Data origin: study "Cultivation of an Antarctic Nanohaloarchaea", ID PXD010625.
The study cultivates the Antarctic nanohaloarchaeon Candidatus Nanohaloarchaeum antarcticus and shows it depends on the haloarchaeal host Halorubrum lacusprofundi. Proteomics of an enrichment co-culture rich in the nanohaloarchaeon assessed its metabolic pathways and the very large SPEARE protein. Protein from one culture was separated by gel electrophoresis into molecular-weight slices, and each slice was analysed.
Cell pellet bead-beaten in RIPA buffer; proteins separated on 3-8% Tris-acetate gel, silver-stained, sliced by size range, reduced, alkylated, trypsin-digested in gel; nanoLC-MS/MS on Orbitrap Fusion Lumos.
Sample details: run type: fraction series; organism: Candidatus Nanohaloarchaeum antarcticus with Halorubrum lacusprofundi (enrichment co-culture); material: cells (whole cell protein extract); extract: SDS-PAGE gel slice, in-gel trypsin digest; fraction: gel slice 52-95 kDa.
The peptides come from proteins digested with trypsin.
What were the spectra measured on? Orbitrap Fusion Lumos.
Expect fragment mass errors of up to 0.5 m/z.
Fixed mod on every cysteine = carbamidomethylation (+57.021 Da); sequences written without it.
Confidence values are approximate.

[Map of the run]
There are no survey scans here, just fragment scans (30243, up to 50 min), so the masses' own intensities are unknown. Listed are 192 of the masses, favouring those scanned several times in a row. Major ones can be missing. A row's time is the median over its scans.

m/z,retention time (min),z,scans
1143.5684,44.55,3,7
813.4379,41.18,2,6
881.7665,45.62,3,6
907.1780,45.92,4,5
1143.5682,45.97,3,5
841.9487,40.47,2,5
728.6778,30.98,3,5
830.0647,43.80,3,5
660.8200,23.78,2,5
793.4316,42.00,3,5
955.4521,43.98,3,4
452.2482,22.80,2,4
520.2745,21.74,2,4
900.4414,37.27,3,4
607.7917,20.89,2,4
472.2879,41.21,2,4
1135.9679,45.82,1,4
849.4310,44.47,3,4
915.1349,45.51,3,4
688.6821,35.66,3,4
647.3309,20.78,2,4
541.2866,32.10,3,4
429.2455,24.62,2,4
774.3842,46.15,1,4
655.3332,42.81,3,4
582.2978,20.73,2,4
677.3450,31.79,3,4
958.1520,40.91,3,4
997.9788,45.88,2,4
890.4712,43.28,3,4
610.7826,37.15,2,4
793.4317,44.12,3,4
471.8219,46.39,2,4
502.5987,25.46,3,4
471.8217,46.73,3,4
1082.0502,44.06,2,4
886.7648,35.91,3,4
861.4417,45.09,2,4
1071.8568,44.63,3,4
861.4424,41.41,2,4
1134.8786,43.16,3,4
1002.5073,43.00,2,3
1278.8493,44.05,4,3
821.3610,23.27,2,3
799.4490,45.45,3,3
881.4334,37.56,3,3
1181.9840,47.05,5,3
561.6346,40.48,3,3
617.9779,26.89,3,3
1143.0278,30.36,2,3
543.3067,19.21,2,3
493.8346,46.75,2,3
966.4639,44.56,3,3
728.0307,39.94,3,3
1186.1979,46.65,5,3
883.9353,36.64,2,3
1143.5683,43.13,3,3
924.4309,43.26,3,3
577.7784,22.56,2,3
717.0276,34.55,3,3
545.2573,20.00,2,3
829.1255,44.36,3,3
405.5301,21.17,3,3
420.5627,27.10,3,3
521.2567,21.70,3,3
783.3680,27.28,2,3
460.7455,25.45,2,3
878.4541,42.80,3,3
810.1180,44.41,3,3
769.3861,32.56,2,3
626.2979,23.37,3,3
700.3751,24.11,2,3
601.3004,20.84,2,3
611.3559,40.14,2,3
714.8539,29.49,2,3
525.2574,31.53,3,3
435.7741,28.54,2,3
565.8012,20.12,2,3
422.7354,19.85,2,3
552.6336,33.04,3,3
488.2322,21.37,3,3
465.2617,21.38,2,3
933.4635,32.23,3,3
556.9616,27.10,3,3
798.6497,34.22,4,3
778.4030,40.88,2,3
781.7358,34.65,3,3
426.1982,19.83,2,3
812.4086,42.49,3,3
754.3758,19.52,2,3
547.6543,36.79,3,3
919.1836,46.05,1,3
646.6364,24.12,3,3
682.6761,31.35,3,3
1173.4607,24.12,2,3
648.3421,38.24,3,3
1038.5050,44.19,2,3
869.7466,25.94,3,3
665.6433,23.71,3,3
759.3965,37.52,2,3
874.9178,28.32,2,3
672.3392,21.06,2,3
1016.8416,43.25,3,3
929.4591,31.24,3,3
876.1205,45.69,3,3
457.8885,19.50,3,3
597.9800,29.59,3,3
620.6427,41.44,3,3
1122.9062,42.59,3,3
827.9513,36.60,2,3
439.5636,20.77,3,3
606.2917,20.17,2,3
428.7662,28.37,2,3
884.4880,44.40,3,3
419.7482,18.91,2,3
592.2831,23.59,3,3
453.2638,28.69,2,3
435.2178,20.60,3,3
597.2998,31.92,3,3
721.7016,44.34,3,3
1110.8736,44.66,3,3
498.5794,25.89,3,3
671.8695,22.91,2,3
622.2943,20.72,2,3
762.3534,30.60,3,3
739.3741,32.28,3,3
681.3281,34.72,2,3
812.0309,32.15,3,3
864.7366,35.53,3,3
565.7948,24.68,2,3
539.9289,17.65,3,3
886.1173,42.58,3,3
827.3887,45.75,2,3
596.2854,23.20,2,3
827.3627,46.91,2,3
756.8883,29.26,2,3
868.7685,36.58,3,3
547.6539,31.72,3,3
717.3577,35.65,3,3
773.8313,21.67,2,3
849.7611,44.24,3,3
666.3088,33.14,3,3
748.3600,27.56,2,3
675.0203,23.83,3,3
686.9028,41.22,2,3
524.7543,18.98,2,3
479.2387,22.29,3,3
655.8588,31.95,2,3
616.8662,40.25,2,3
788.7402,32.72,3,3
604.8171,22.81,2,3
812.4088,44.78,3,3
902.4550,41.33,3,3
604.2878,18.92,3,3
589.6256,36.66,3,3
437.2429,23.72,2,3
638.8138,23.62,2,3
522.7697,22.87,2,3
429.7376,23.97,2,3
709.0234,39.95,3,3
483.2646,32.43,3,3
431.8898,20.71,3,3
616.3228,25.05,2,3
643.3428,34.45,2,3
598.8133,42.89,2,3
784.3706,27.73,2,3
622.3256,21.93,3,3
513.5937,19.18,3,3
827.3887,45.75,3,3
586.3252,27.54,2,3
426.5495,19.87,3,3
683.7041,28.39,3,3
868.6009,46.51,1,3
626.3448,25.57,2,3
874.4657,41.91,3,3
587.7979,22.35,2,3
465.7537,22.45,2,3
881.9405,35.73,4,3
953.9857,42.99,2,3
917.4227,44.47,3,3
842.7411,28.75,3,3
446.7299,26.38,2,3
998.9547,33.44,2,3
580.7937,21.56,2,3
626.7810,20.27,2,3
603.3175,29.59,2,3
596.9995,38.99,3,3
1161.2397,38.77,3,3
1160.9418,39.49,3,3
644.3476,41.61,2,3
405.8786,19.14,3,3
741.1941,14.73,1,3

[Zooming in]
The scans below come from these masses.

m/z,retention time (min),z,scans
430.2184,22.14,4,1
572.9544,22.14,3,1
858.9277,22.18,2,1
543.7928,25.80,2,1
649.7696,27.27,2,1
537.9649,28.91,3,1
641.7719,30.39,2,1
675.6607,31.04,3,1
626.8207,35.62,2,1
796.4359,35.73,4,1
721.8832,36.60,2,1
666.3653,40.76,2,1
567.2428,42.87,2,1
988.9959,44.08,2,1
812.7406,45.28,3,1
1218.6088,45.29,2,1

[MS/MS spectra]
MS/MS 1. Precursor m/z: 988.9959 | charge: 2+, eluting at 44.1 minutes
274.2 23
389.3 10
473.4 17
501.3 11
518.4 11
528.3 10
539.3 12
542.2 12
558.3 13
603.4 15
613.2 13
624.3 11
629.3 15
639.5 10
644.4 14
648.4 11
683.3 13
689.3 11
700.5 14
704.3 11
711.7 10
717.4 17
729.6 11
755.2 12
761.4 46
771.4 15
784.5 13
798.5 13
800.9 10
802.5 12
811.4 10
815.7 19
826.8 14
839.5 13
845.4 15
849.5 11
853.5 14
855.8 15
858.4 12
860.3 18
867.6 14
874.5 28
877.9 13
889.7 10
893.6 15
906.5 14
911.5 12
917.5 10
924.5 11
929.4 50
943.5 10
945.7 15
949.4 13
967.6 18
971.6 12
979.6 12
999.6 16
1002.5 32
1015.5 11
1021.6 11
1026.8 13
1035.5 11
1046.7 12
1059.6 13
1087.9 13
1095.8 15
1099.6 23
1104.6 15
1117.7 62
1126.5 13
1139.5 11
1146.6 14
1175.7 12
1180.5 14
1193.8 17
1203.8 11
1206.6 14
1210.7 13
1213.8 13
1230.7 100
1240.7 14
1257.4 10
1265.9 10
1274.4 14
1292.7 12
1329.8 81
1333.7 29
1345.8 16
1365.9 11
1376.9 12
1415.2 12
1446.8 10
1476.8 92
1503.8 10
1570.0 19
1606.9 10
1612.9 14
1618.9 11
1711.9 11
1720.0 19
Match: ASVGWFVLDQLGWEDVR (confidence 0.99)
Fragment matches: [(274.2, "y2"), (389.3, "y3"), (473.4, "a5"), (501.3, "b5"), (518.4, "y4"), (648.4, "b6"), (704.3, "y5"), (761.4, "y6"), (874.5, "y7"), (1002.5, "y8"), (1099.6, "y9-H2O"), (1117.7, "y9"), (1230.7, "y10"), (1329.8, "y11"), (1476.8, "y12"), (1720.0, "y14")]

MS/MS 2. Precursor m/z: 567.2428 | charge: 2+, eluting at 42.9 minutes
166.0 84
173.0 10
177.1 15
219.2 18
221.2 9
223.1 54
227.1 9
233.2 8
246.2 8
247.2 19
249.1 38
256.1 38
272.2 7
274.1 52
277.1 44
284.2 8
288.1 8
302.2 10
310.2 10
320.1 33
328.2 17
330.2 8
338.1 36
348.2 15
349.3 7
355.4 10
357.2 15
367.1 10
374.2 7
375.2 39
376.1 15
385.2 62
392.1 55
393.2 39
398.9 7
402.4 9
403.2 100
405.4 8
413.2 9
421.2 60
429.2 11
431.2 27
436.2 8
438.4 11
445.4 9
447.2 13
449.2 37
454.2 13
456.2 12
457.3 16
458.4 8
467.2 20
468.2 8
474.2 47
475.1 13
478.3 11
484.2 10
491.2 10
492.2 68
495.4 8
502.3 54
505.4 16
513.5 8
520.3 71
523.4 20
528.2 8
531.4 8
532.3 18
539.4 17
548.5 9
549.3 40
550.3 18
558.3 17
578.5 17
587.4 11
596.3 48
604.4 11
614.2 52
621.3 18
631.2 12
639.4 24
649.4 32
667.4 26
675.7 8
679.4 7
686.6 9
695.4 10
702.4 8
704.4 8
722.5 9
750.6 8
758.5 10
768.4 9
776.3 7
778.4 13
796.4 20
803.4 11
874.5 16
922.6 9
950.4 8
Match: DGTFVFEDGF (confidence 0.99)
Fragment matches: [(166.0, "y1"), (173.0, "b2"), (223.1, "y2"), (246.2, "a3"), (256.1, "b3-H2O"), (274.1, "b3"), (338.1, "y3"), (403.2, "b4-H2O"), (421.2, "b4"), (467.2, "y4"), (468.2, "y4 M+1"), (520.3, "b5"), (558.3, "p-H2O^2"), (614.2, "y5"), (667.4, "b6"), (695.4, "y6-H2O"), (778.4, "b7-H2O"), (796.4, "b7"), (950.4, "b9-H2O")]

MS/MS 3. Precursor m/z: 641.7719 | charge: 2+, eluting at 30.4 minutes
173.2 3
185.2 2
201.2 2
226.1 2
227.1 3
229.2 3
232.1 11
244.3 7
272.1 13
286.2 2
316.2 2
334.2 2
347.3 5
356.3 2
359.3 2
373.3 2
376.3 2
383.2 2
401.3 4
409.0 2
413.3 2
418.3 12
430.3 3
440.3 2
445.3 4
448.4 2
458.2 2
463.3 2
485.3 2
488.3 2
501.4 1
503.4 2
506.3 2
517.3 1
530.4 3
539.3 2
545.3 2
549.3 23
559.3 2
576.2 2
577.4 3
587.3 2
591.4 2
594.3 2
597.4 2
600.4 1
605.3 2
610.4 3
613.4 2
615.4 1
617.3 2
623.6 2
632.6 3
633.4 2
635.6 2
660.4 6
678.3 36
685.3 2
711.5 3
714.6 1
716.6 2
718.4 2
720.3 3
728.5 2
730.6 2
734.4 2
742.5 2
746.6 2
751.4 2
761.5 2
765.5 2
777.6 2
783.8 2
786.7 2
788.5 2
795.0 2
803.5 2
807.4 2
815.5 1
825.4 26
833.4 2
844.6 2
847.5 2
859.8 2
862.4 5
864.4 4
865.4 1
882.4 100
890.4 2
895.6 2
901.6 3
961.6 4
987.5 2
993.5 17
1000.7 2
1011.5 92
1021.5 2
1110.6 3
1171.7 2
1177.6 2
Match: DGVEGFEMADGR (confidence 0.99)
Fragment matches: [(173.2, "b2"), (232.1, "y2"), (244.3, "a3"), (272.1, "b3"), (347.3, "y3"), (373.3, "a4"), (413.3, "y7^2"), (418.3, "y4"), (430.3, "a5"), (458.2, "b5"), (506.3, "y9^2"), (549.3, "y5"), (577.4, "a6"), (587.3, "b6-H2O"), (605.3, "b6"), (660.4, "y6-H2O"), (678.3, "y6"), (734.4, "b7"), (825.4, "y7"), (847.5, "b8-H2O"), (864.4, "y8-H2O"), (882.4, "y8"), (993.5, "y9-H2O"), (1011.5, "y9"), (1110.6, "y10")]

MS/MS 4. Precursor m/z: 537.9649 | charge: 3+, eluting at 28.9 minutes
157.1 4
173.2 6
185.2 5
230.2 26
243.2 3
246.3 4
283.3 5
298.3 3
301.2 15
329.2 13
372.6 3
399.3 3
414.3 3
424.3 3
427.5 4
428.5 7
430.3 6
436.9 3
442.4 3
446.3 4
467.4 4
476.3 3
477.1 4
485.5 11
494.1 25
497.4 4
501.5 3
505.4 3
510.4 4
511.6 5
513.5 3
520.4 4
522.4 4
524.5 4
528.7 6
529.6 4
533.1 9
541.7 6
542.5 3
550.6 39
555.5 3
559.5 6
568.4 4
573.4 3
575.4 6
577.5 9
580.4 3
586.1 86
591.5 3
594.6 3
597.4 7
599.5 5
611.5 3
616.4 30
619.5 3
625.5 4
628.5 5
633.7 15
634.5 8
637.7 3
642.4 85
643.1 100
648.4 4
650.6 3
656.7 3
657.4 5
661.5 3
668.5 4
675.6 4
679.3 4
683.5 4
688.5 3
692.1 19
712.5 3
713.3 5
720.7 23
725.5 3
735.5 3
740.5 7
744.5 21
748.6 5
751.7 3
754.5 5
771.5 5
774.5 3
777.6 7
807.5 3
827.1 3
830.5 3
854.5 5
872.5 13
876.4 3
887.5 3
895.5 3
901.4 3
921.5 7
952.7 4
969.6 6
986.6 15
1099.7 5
Match: DGGVLALNQKGEAIAR (confidence 0.99)
Fragment matches: [(173.2, "b2"), (230.2, "b3"), (246.3, "y2"), (301.2, "a4"), (329.2, "b4"), (424.3, "b5-H2O"), (430.3, "y4"), (436.9, "y8^2"), (442.4, "b5"), (494.1, "y9^2"), (550.6, "y10^2"), (559.5, "y5"), (586.1, "y11^2"), (616.4, "y6"), (642.4, "y12^2"), (692.1, "y13^2"), (720.7, "y14^2"), (744.5, "y7"), (872.5, "y8"), (986.6, "y9"), (1099.7, "y10")]

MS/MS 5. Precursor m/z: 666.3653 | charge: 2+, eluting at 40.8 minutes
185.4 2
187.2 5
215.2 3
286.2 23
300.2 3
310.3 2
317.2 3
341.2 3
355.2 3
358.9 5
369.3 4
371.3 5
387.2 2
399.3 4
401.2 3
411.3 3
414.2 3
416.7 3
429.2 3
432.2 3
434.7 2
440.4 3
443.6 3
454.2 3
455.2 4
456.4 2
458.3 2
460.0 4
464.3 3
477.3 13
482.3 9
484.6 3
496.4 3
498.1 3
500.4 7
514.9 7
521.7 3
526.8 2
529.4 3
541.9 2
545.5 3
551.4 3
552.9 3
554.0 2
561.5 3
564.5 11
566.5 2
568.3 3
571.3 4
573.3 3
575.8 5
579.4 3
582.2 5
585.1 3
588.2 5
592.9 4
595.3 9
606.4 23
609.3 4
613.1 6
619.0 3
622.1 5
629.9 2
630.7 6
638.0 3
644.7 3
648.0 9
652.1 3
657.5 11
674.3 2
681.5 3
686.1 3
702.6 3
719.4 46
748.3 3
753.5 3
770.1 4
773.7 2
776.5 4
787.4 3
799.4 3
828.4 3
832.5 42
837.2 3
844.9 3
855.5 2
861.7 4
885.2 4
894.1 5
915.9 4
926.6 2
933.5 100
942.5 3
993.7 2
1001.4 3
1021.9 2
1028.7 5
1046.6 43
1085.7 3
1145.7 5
Match: ADVLTLLECGIK (confidence 0.99)
Fragment matches: [(286.2, "b3"), (300.2, "y3-NH3"), (317.2, "y3"), (371.3, "a4"), (399.3, "b4"), (477.3, "y4"), (482.3, "b5-H2O"), (500.4, "b5"), (564.5, "y10-H2O^2"), (595.3, "b6-H2O"), (606.4, "y5"), (657.5, "p-H2O^2"), (719.4, "y6"), (832.5, "y7"), (855.5, "b8"), (933.5, "y8"), (1028.7, "y9-H2O"), (1046.6, "y9"), (1145.7, "y10")]

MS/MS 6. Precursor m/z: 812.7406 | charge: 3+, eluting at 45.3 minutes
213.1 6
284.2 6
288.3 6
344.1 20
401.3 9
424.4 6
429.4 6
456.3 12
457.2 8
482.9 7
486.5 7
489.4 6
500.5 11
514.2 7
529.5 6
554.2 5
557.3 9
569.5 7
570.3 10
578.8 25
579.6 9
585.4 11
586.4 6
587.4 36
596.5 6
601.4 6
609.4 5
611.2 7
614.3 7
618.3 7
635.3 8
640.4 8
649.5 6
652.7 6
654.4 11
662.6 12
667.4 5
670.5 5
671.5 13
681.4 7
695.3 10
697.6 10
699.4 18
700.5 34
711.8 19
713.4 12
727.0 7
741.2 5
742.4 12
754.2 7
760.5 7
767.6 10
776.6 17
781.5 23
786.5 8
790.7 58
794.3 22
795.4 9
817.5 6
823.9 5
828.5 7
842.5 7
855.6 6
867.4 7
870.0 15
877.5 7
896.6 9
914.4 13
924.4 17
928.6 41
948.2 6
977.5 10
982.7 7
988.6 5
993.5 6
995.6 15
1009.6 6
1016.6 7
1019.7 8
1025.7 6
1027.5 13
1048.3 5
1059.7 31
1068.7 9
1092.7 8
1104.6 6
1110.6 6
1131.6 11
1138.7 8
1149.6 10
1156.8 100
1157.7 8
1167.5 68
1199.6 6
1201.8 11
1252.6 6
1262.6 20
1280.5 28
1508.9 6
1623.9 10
Match: GPVGDGPDGDGAGDLPMDLLSVLLR (confidence 0.99)
Fragment matches: [(288.3, "y2"), (401.3, "y3"), (489.4, "b12-H2O^2"), (500.5, "y4"), (569.5, "y5-H2O"), (587.4, "y5"), (695.3, "b8"), (700.5, "y6"), (776.6, "y15-H2O^2"), (867.4, "b10"), (924.4, "b11"), (928.6, "y8"), (977.5, "y19^2"), (995.6, "b12"), (1009.6, "b22-H2O^2"), (1059.7, "y9"), (1131.6, "b24^2"), (1138.7, "y10-H2O"), (1156.8, "y10"), (1157.7, "y10 M+1"), (1167.5, "b14"), (1262.6, "b15-H2O"), (1280.5, "b15")]

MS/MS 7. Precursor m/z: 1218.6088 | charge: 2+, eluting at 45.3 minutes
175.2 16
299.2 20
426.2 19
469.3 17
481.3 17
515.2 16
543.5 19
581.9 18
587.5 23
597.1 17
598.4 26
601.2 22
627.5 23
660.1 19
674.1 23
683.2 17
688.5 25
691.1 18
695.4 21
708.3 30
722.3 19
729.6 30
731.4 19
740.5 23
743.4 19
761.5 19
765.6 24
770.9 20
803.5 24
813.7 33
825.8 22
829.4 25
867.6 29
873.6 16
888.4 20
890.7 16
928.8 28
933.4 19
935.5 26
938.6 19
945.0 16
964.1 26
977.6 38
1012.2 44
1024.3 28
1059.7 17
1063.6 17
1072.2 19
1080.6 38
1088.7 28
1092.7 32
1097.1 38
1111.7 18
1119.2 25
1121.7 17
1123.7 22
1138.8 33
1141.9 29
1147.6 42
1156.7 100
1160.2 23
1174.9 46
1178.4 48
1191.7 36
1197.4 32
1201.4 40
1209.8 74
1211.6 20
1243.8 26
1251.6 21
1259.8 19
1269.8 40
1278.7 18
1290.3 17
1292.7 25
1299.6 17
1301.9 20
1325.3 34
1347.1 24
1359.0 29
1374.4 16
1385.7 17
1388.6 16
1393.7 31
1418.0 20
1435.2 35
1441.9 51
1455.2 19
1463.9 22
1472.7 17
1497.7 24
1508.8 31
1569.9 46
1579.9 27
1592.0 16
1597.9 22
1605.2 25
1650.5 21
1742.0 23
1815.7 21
Same neutral mass as scan 6, at another charge and at about the same time. Shared peaks include scan 6's b8, y5, y9, y10 and y19^2.
Match: GPVGDGPDGDGAGDLPMDLLSVLLR (confidence 0.99)
Fragment matches: [(175.2, "y1"), (426.2, "b5"), (587.5, "y5"), (695.4, "b8"), (813.7, "y7"), (977.6, "y19^2"), (1059.7, "y9"), (1063.6, "y21^2"), (1141.9, "y23^2"), (1156.7, "y10"), (1209.8, "p-H2O^2"), (1269.8, "y11"), (1441.9, "y13"), (1508.8, "b17"), (1569.9, "y15"), (1742.0, "y17")]

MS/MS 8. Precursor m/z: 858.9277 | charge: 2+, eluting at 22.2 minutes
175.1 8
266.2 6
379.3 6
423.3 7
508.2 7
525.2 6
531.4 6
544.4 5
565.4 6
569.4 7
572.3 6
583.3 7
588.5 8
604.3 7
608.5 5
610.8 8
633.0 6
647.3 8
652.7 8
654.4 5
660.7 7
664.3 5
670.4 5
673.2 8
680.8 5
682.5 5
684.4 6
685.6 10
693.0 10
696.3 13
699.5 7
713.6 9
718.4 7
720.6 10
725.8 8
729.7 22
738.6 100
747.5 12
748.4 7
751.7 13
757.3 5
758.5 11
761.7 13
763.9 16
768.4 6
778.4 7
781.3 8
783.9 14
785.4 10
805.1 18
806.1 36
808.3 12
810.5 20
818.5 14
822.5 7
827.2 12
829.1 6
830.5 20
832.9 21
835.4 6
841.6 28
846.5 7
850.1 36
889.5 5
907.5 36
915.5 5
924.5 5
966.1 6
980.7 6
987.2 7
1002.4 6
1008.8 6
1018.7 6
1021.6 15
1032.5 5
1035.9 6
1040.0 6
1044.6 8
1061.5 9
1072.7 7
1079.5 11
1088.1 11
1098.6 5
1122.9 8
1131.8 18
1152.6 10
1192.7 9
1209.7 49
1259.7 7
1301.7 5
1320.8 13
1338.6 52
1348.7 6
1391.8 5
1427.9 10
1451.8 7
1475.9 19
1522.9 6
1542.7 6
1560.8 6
Match: IKHEGMNPTGSFKDR (confidence 0.99)
Fragment matches: [(175.1, "y1"), (379.3, "b3"), (508.2, "b4"), (696.3, "b6"), (738.6, "y13^2"), (810.5, "y7 or b7"), (850.1, "p-H2O^2"), (907.5, "y8"), (1021.6, "y9"), (1152.6, "y10 or b11"), (1192.7, "y11-NH3"), (1209.7, "y11"), (1320.8, "y12-H2O"), (1338.6, "y12"), (1427.9, "b13"), (1475.9, "y13"), (1542.7, "b14")]

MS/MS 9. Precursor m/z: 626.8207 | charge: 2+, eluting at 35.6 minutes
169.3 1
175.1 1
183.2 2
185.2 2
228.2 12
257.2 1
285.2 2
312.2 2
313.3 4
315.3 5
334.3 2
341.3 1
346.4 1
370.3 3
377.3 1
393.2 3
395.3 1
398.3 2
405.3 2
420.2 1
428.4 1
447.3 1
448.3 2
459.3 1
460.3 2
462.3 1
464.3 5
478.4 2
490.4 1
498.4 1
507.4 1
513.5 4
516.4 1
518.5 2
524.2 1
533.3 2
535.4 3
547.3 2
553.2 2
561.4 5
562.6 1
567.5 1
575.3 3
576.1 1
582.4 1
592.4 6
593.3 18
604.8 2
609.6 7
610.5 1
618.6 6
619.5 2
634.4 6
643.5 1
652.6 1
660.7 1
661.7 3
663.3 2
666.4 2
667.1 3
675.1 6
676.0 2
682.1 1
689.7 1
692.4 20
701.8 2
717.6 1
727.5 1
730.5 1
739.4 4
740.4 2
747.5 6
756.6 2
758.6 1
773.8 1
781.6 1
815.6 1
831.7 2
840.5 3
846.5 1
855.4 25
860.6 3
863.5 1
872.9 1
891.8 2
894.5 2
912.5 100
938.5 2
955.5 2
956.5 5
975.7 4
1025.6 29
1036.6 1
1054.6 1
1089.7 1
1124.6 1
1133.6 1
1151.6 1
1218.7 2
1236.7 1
Match: AGVIGYVESMAR (confidence 0.99)
Fragment matches: [(228.2, "b3"), (313.3, "a4"), (370.3, "a5"), (398.3, "b5"), (464.3, "y4"), (513.5, "y9^2"), (533.3, "a6"), (561.4, "b6"), (562.6, "b6 M+1"), (575.3, "y5-H2O"), (576.1, "y5-H2O M+1"), (593.3, "y5"), (692.4, "y6"), (855.4, "y7"), (894.5, "y8-H2O"), (912.5, "y8"), (1025.6, "y9")]

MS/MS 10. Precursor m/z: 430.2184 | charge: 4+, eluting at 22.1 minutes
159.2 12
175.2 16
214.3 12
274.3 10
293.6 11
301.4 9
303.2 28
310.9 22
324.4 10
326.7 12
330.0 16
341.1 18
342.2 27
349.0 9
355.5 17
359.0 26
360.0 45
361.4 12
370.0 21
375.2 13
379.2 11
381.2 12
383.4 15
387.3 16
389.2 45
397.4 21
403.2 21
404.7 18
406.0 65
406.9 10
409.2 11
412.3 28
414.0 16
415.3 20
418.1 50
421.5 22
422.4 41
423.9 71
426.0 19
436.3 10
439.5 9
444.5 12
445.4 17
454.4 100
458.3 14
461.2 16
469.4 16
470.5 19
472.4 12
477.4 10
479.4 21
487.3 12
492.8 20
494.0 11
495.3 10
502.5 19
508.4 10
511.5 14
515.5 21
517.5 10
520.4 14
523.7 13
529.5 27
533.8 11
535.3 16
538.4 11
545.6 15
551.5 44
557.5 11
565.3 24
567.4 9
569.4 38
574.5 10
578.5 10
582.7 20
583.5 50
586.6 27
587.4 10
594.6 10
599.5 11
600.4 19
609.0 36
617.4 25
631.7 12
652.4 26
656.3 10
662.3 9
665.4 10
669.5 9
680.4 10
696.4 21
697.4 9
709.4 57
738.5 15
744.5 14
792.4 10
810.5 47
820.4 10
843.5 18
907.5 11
Match: IKHEGMNPTGSFKDR selected as M+1 (confidence 0.99)
Fragment matches: [(175.2, "y1"), (406.0, "y7^2 or b7^2"), (418.1, "y3"), (454.4, "y8^2 or b8^2"), (508.4, "b4"), (511.5, "y9^2"), (565.3, "y4 or b5"), (652.4, "y5"), (696.4, "b6"), (697.4, "b6 M+1"), (709.4, "y6"), (738.5, "y13^2"), (810.5, "y7 or b7"), (907.5, "y8 or b8")]

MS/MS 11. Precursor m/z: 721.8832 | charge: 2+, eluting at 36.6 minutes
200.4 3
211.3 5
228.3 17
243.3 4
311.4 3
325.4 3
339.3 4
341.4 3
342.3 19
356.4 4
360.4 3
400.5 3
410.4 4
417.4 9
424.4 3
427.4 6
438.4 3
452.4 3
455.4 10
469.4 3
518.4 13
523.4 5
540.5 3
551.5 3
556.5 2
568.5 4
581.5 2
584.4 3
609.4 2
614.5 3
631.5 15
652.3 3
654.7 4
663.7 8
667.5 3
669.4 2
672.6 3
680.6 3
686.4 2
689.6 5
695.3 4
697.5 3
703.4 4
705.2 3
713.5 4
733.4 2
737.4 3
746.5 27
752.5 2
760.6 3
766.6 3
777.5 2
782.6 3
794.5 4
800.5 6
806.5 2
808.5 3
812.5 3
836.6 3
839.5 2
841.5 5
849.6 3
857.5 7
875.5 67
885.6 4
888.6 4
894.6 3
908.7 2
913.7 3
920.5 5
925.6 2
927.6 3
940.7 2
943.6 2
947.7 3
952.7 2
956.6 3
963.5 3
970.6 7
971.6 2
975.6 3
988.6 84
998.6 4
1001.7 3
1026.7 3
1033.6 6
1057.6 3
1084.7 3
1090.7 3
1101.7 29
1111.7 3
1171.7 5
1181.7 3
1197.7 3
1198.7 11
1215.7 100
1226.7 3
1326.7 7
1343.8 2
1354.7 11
Match: no reliable match

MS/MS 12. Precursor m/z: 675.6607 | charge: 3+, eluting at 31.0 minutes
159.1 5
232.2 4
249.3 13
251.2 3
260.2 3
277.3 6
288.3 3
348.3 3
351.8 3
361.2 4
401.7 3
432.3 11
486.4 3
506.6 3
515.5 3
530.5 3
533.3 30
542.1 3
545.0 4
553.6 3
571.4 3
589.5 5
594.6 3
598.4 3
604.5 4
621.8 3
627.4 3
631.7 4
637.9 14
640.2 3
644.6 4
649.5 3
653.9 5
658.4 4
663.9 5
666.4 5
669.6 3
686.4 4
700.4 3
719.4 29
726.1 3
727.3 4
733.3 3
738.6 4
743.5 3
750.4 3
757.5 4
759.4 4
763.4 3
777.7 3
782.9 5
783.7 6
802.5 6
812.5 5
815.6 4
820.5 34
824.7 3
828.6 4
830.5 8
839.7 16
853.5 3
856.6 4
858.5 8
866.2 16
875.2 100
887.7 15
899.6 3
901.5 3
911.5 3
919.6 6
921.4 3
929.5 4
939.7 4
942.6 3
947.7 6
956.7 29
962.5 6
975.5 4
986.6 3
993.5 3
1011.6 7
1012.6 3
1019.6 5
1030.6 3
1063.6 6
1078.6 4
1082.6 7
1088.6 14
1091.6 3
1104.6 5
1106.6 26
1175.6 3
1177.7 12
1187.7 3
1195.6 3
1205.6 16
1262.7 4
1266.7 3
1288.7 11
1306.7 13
Match: LYALDRDDGSVTWTAEGR (confidence 0.99)
Fragment matches: [(159.1, "immonium W"), (232.2, "y2"), (249.3, "a2"), (277.3, "b2"), (348.3, "b3"), (361.2, "y3"), (432.3, "y4"), (533.3, "y5"), (653.9, "b12^2"), (719.4, "y6"), (782.9, "y14^2"), (802.5, "y7-H2O"), (820.5, "y7"), (830.5, "y15-H2O^2 or b7-NH3"), (839.7, "y15^2"), (866.2, "y16-H2O^2"), (875.2, "y16^2"), (901.5, "y8-H2O"), (919.6, "y8"), (956.7, "y17^2"), (962.5, "b8"), (1019.6, "b9"), (1063.6, "y10"), (1088.6, "b10-H2O"), (1106.6, "b10"), (1177.7, "a11"), (1205.6, "b11"), (1288.7, "b12-H2O"), (1306.7, "b12")]

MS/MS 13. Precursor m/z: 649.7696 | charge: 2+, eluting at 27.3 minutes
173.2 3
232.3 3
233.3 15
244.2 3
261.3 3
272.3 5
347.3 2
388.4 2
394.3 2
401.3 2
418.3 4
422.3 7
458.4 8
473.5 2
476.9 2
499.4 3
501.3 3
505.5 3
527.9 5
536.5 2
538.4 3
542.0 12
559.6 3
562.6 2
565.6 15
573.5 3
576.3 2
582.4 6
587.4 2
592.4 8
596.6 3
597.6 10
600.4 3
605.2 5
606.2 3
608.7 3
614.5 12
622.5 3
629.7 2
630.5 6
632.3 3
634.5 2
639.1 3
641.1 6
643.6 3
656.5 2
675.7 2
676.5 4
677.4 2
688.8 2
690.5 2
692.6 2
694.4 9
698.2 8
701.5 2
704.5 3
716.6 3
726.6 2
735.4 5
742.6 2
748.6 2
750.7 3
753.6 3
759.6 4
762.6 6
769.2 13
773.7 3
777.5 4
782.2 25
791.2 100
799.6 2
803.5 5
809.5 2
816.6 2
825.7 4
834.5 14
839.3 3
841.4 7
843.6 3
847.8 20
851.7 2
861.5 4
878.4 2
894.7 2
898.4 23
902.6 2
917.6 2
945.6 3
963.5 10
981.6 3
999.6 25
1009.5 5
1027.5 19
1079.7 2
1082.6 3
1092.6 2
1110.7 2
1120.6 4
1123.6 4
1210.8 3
Against scan 3, the neutral mass is about 16.00 Da heavier. Shared peaks include scan 3's b2, b3, b5, y2, y3 and y4. Shifted by that mass: scan 3's y6 to 694.4, y7 to 841.4, y8 to 898.4, y9 to 1027.5.
Match: DGVEGFEM(+15.99)ADGR (confidence 0.99)
Fragment matches: [(173.2, "b2"), (232.3, "y2"), (244.2, "a3"), (272.3, "b3"), (347.3, "y3"), (418.3, "y4"), (458.4, "b5"), (587.4, "b6-H2O"), (592.4, "y11^2"), (694.4, "y6"), (841.4, "y7"), (898.4, "y8"), (1009.5, "y9-H2O"), (1027.5, "y9")]

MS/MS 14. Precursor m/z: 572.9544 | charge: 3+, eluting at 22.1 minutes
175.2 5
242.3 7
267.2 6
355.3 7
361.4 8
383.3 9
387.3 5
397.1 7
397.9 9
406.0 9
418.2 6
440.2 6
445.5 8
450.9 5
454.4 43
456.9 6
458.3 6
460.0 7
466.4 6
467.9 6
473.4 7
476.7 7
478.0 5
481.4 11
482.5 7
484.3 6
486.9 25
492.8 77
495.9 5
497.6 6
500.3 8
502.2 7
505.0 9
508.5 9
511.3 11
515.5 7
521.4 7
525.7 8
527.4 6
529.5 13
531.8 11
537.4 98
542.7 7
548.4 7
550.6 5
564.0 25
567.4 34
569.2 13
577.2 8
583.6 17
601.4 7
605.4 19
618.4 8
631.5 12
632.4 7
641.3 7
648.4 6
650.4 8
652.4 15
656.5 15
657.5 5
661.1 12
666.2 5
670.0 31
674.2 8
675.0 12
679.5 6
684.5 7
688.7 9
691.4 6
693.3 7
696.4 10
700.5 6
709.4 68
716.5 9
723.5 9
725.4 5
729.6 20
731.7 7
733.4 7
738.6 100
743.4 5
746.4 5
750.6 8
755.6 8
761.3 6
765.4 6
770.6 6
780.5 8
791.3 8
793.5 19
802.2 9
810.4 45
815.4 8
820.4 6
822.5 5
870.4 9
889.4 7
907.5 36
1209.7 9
The same neutral mass as scan 8, in a different charge state and at about the same time. Shared peaks include that scan's b6, y1, y11 and y13^2.
Match: IKHEGMNPTGSFKDR (confidence 0.99)
Fragment matches: [(175.2, "y1"), (242.3, "b2"), (406.0, "y7^2 or b7^2"), (418.2, "y3"), (454.4, "y8^2 or b8^2"), (492.8, "y13^3"), (505.0, "b9^2"), (511.3, "y9^2"), (567.4, "p-H2O^3"), (577.2, "y10^2 or b11^2"), (605.4, "y11^2"), (650.4, "b12^2"), (652.4, "y5"), (670.0, "y12^2"), (691.4, "y6-H2O"), (696.4, "b6"), (709.4, "y6"), (729.6, "y13-H2O^2"), (738.6, "y13^2"), (802.2, "y14^2"), (810.4, "y7 or b7"), (907.5, "y8 or b8"), (1209.7, "y11")]

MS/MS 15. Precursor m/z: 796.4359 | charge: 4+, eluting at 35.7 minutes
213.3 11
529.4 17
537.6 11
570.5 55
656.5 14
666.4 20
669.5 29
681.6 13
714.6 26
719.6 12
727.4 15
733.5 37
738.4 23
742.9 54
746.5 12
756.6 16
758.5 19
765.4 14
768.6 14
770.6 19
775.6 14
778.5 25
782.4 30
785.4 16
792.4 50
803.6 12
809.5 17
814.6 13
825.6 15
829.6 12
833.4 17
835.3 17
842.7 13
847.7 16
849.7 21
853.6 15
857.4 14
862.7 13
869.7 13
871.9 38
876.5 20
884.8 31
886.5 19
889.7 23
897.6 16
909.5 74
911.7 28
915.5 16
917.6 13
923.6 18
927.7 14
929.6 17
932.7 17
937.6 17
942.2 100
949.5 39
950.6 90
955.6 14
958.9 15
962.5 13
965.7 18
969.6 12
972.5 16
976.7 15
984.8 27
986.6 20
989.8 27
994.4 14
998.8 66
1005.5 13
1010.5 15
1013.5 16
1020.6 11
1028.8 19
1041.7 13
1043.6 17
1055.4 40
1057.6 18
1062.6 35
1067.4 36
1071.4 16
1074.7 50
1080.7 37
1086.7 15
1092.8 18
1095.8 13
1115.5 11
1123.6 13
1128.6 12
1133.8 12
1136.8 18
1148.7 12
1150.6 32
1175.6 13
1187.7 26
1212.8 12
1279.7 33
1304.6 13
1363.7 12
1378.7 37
Match: unassigned

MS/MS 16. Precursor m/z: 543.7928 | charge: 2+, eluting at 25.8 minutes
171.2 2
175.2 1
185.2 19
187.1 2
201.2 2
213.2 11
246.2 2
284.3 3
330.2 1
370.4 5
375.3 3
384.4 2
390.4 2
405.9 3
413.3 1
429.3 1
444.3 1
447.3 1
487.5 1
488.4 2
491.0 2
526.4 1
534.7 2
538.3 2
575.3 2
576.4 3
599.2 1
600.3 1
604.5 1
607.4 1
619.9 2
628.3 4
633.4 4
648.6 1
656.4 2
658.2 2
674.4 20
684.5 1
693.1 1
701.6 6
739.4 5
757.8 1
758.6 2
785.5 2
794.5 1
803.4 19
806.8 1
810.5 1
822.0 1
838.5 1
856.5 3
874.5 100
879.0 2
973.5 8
Match: LVAEEGIEAR (confidence 0.99)
Fragment matches: [(185.2, "a2"), (213.2, "b2"), (246.2, "y2"), (284.3, "b3"), (375.3, "y3"), (488.4, "y4"), (534.7, "p-H2O^2"), (656.4, "y6-H2O"), (674.4, "y6"), (785.5, "y7-H2O"), (803.4, "y7"), (856.5, "y8-H2O"), (874.5, "y8"), (973.5, "y9")]

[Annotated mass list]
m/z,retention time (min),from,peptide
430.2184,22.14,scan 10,IKHEGMNPTGSFKDR selected as M+1
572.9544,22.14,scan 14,IKHEGMNPTGSFKDR
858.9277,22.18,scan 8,IKHEGMNPTGSFKDR
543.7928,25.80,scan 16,LVAEEGIEAR
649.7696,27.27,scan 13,DGVEGFEM(+15.99)ADGR
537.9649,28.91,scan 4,DGGVLALNQKGEAIAR
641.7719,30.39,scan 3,DGVEGFEMADGR
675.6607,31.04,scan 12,LYALDRDDGSVTWTAEGR
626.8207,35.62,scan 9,AGVIGYVESMAR
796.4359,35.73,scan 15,not assigned
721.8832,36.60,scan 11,not assigned
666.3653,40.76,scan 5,ADVLTLLECGIK
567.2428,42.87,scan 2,DGTFVFEDGF
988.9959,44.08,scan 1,ASVGWFVLDQLGWEDVR
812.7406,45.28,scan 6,GPVGDGPDGDGAGDLPMDLLSVLLR
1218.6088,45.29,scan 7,GPVGDGPDGDGAGDLPMDLLSVLLR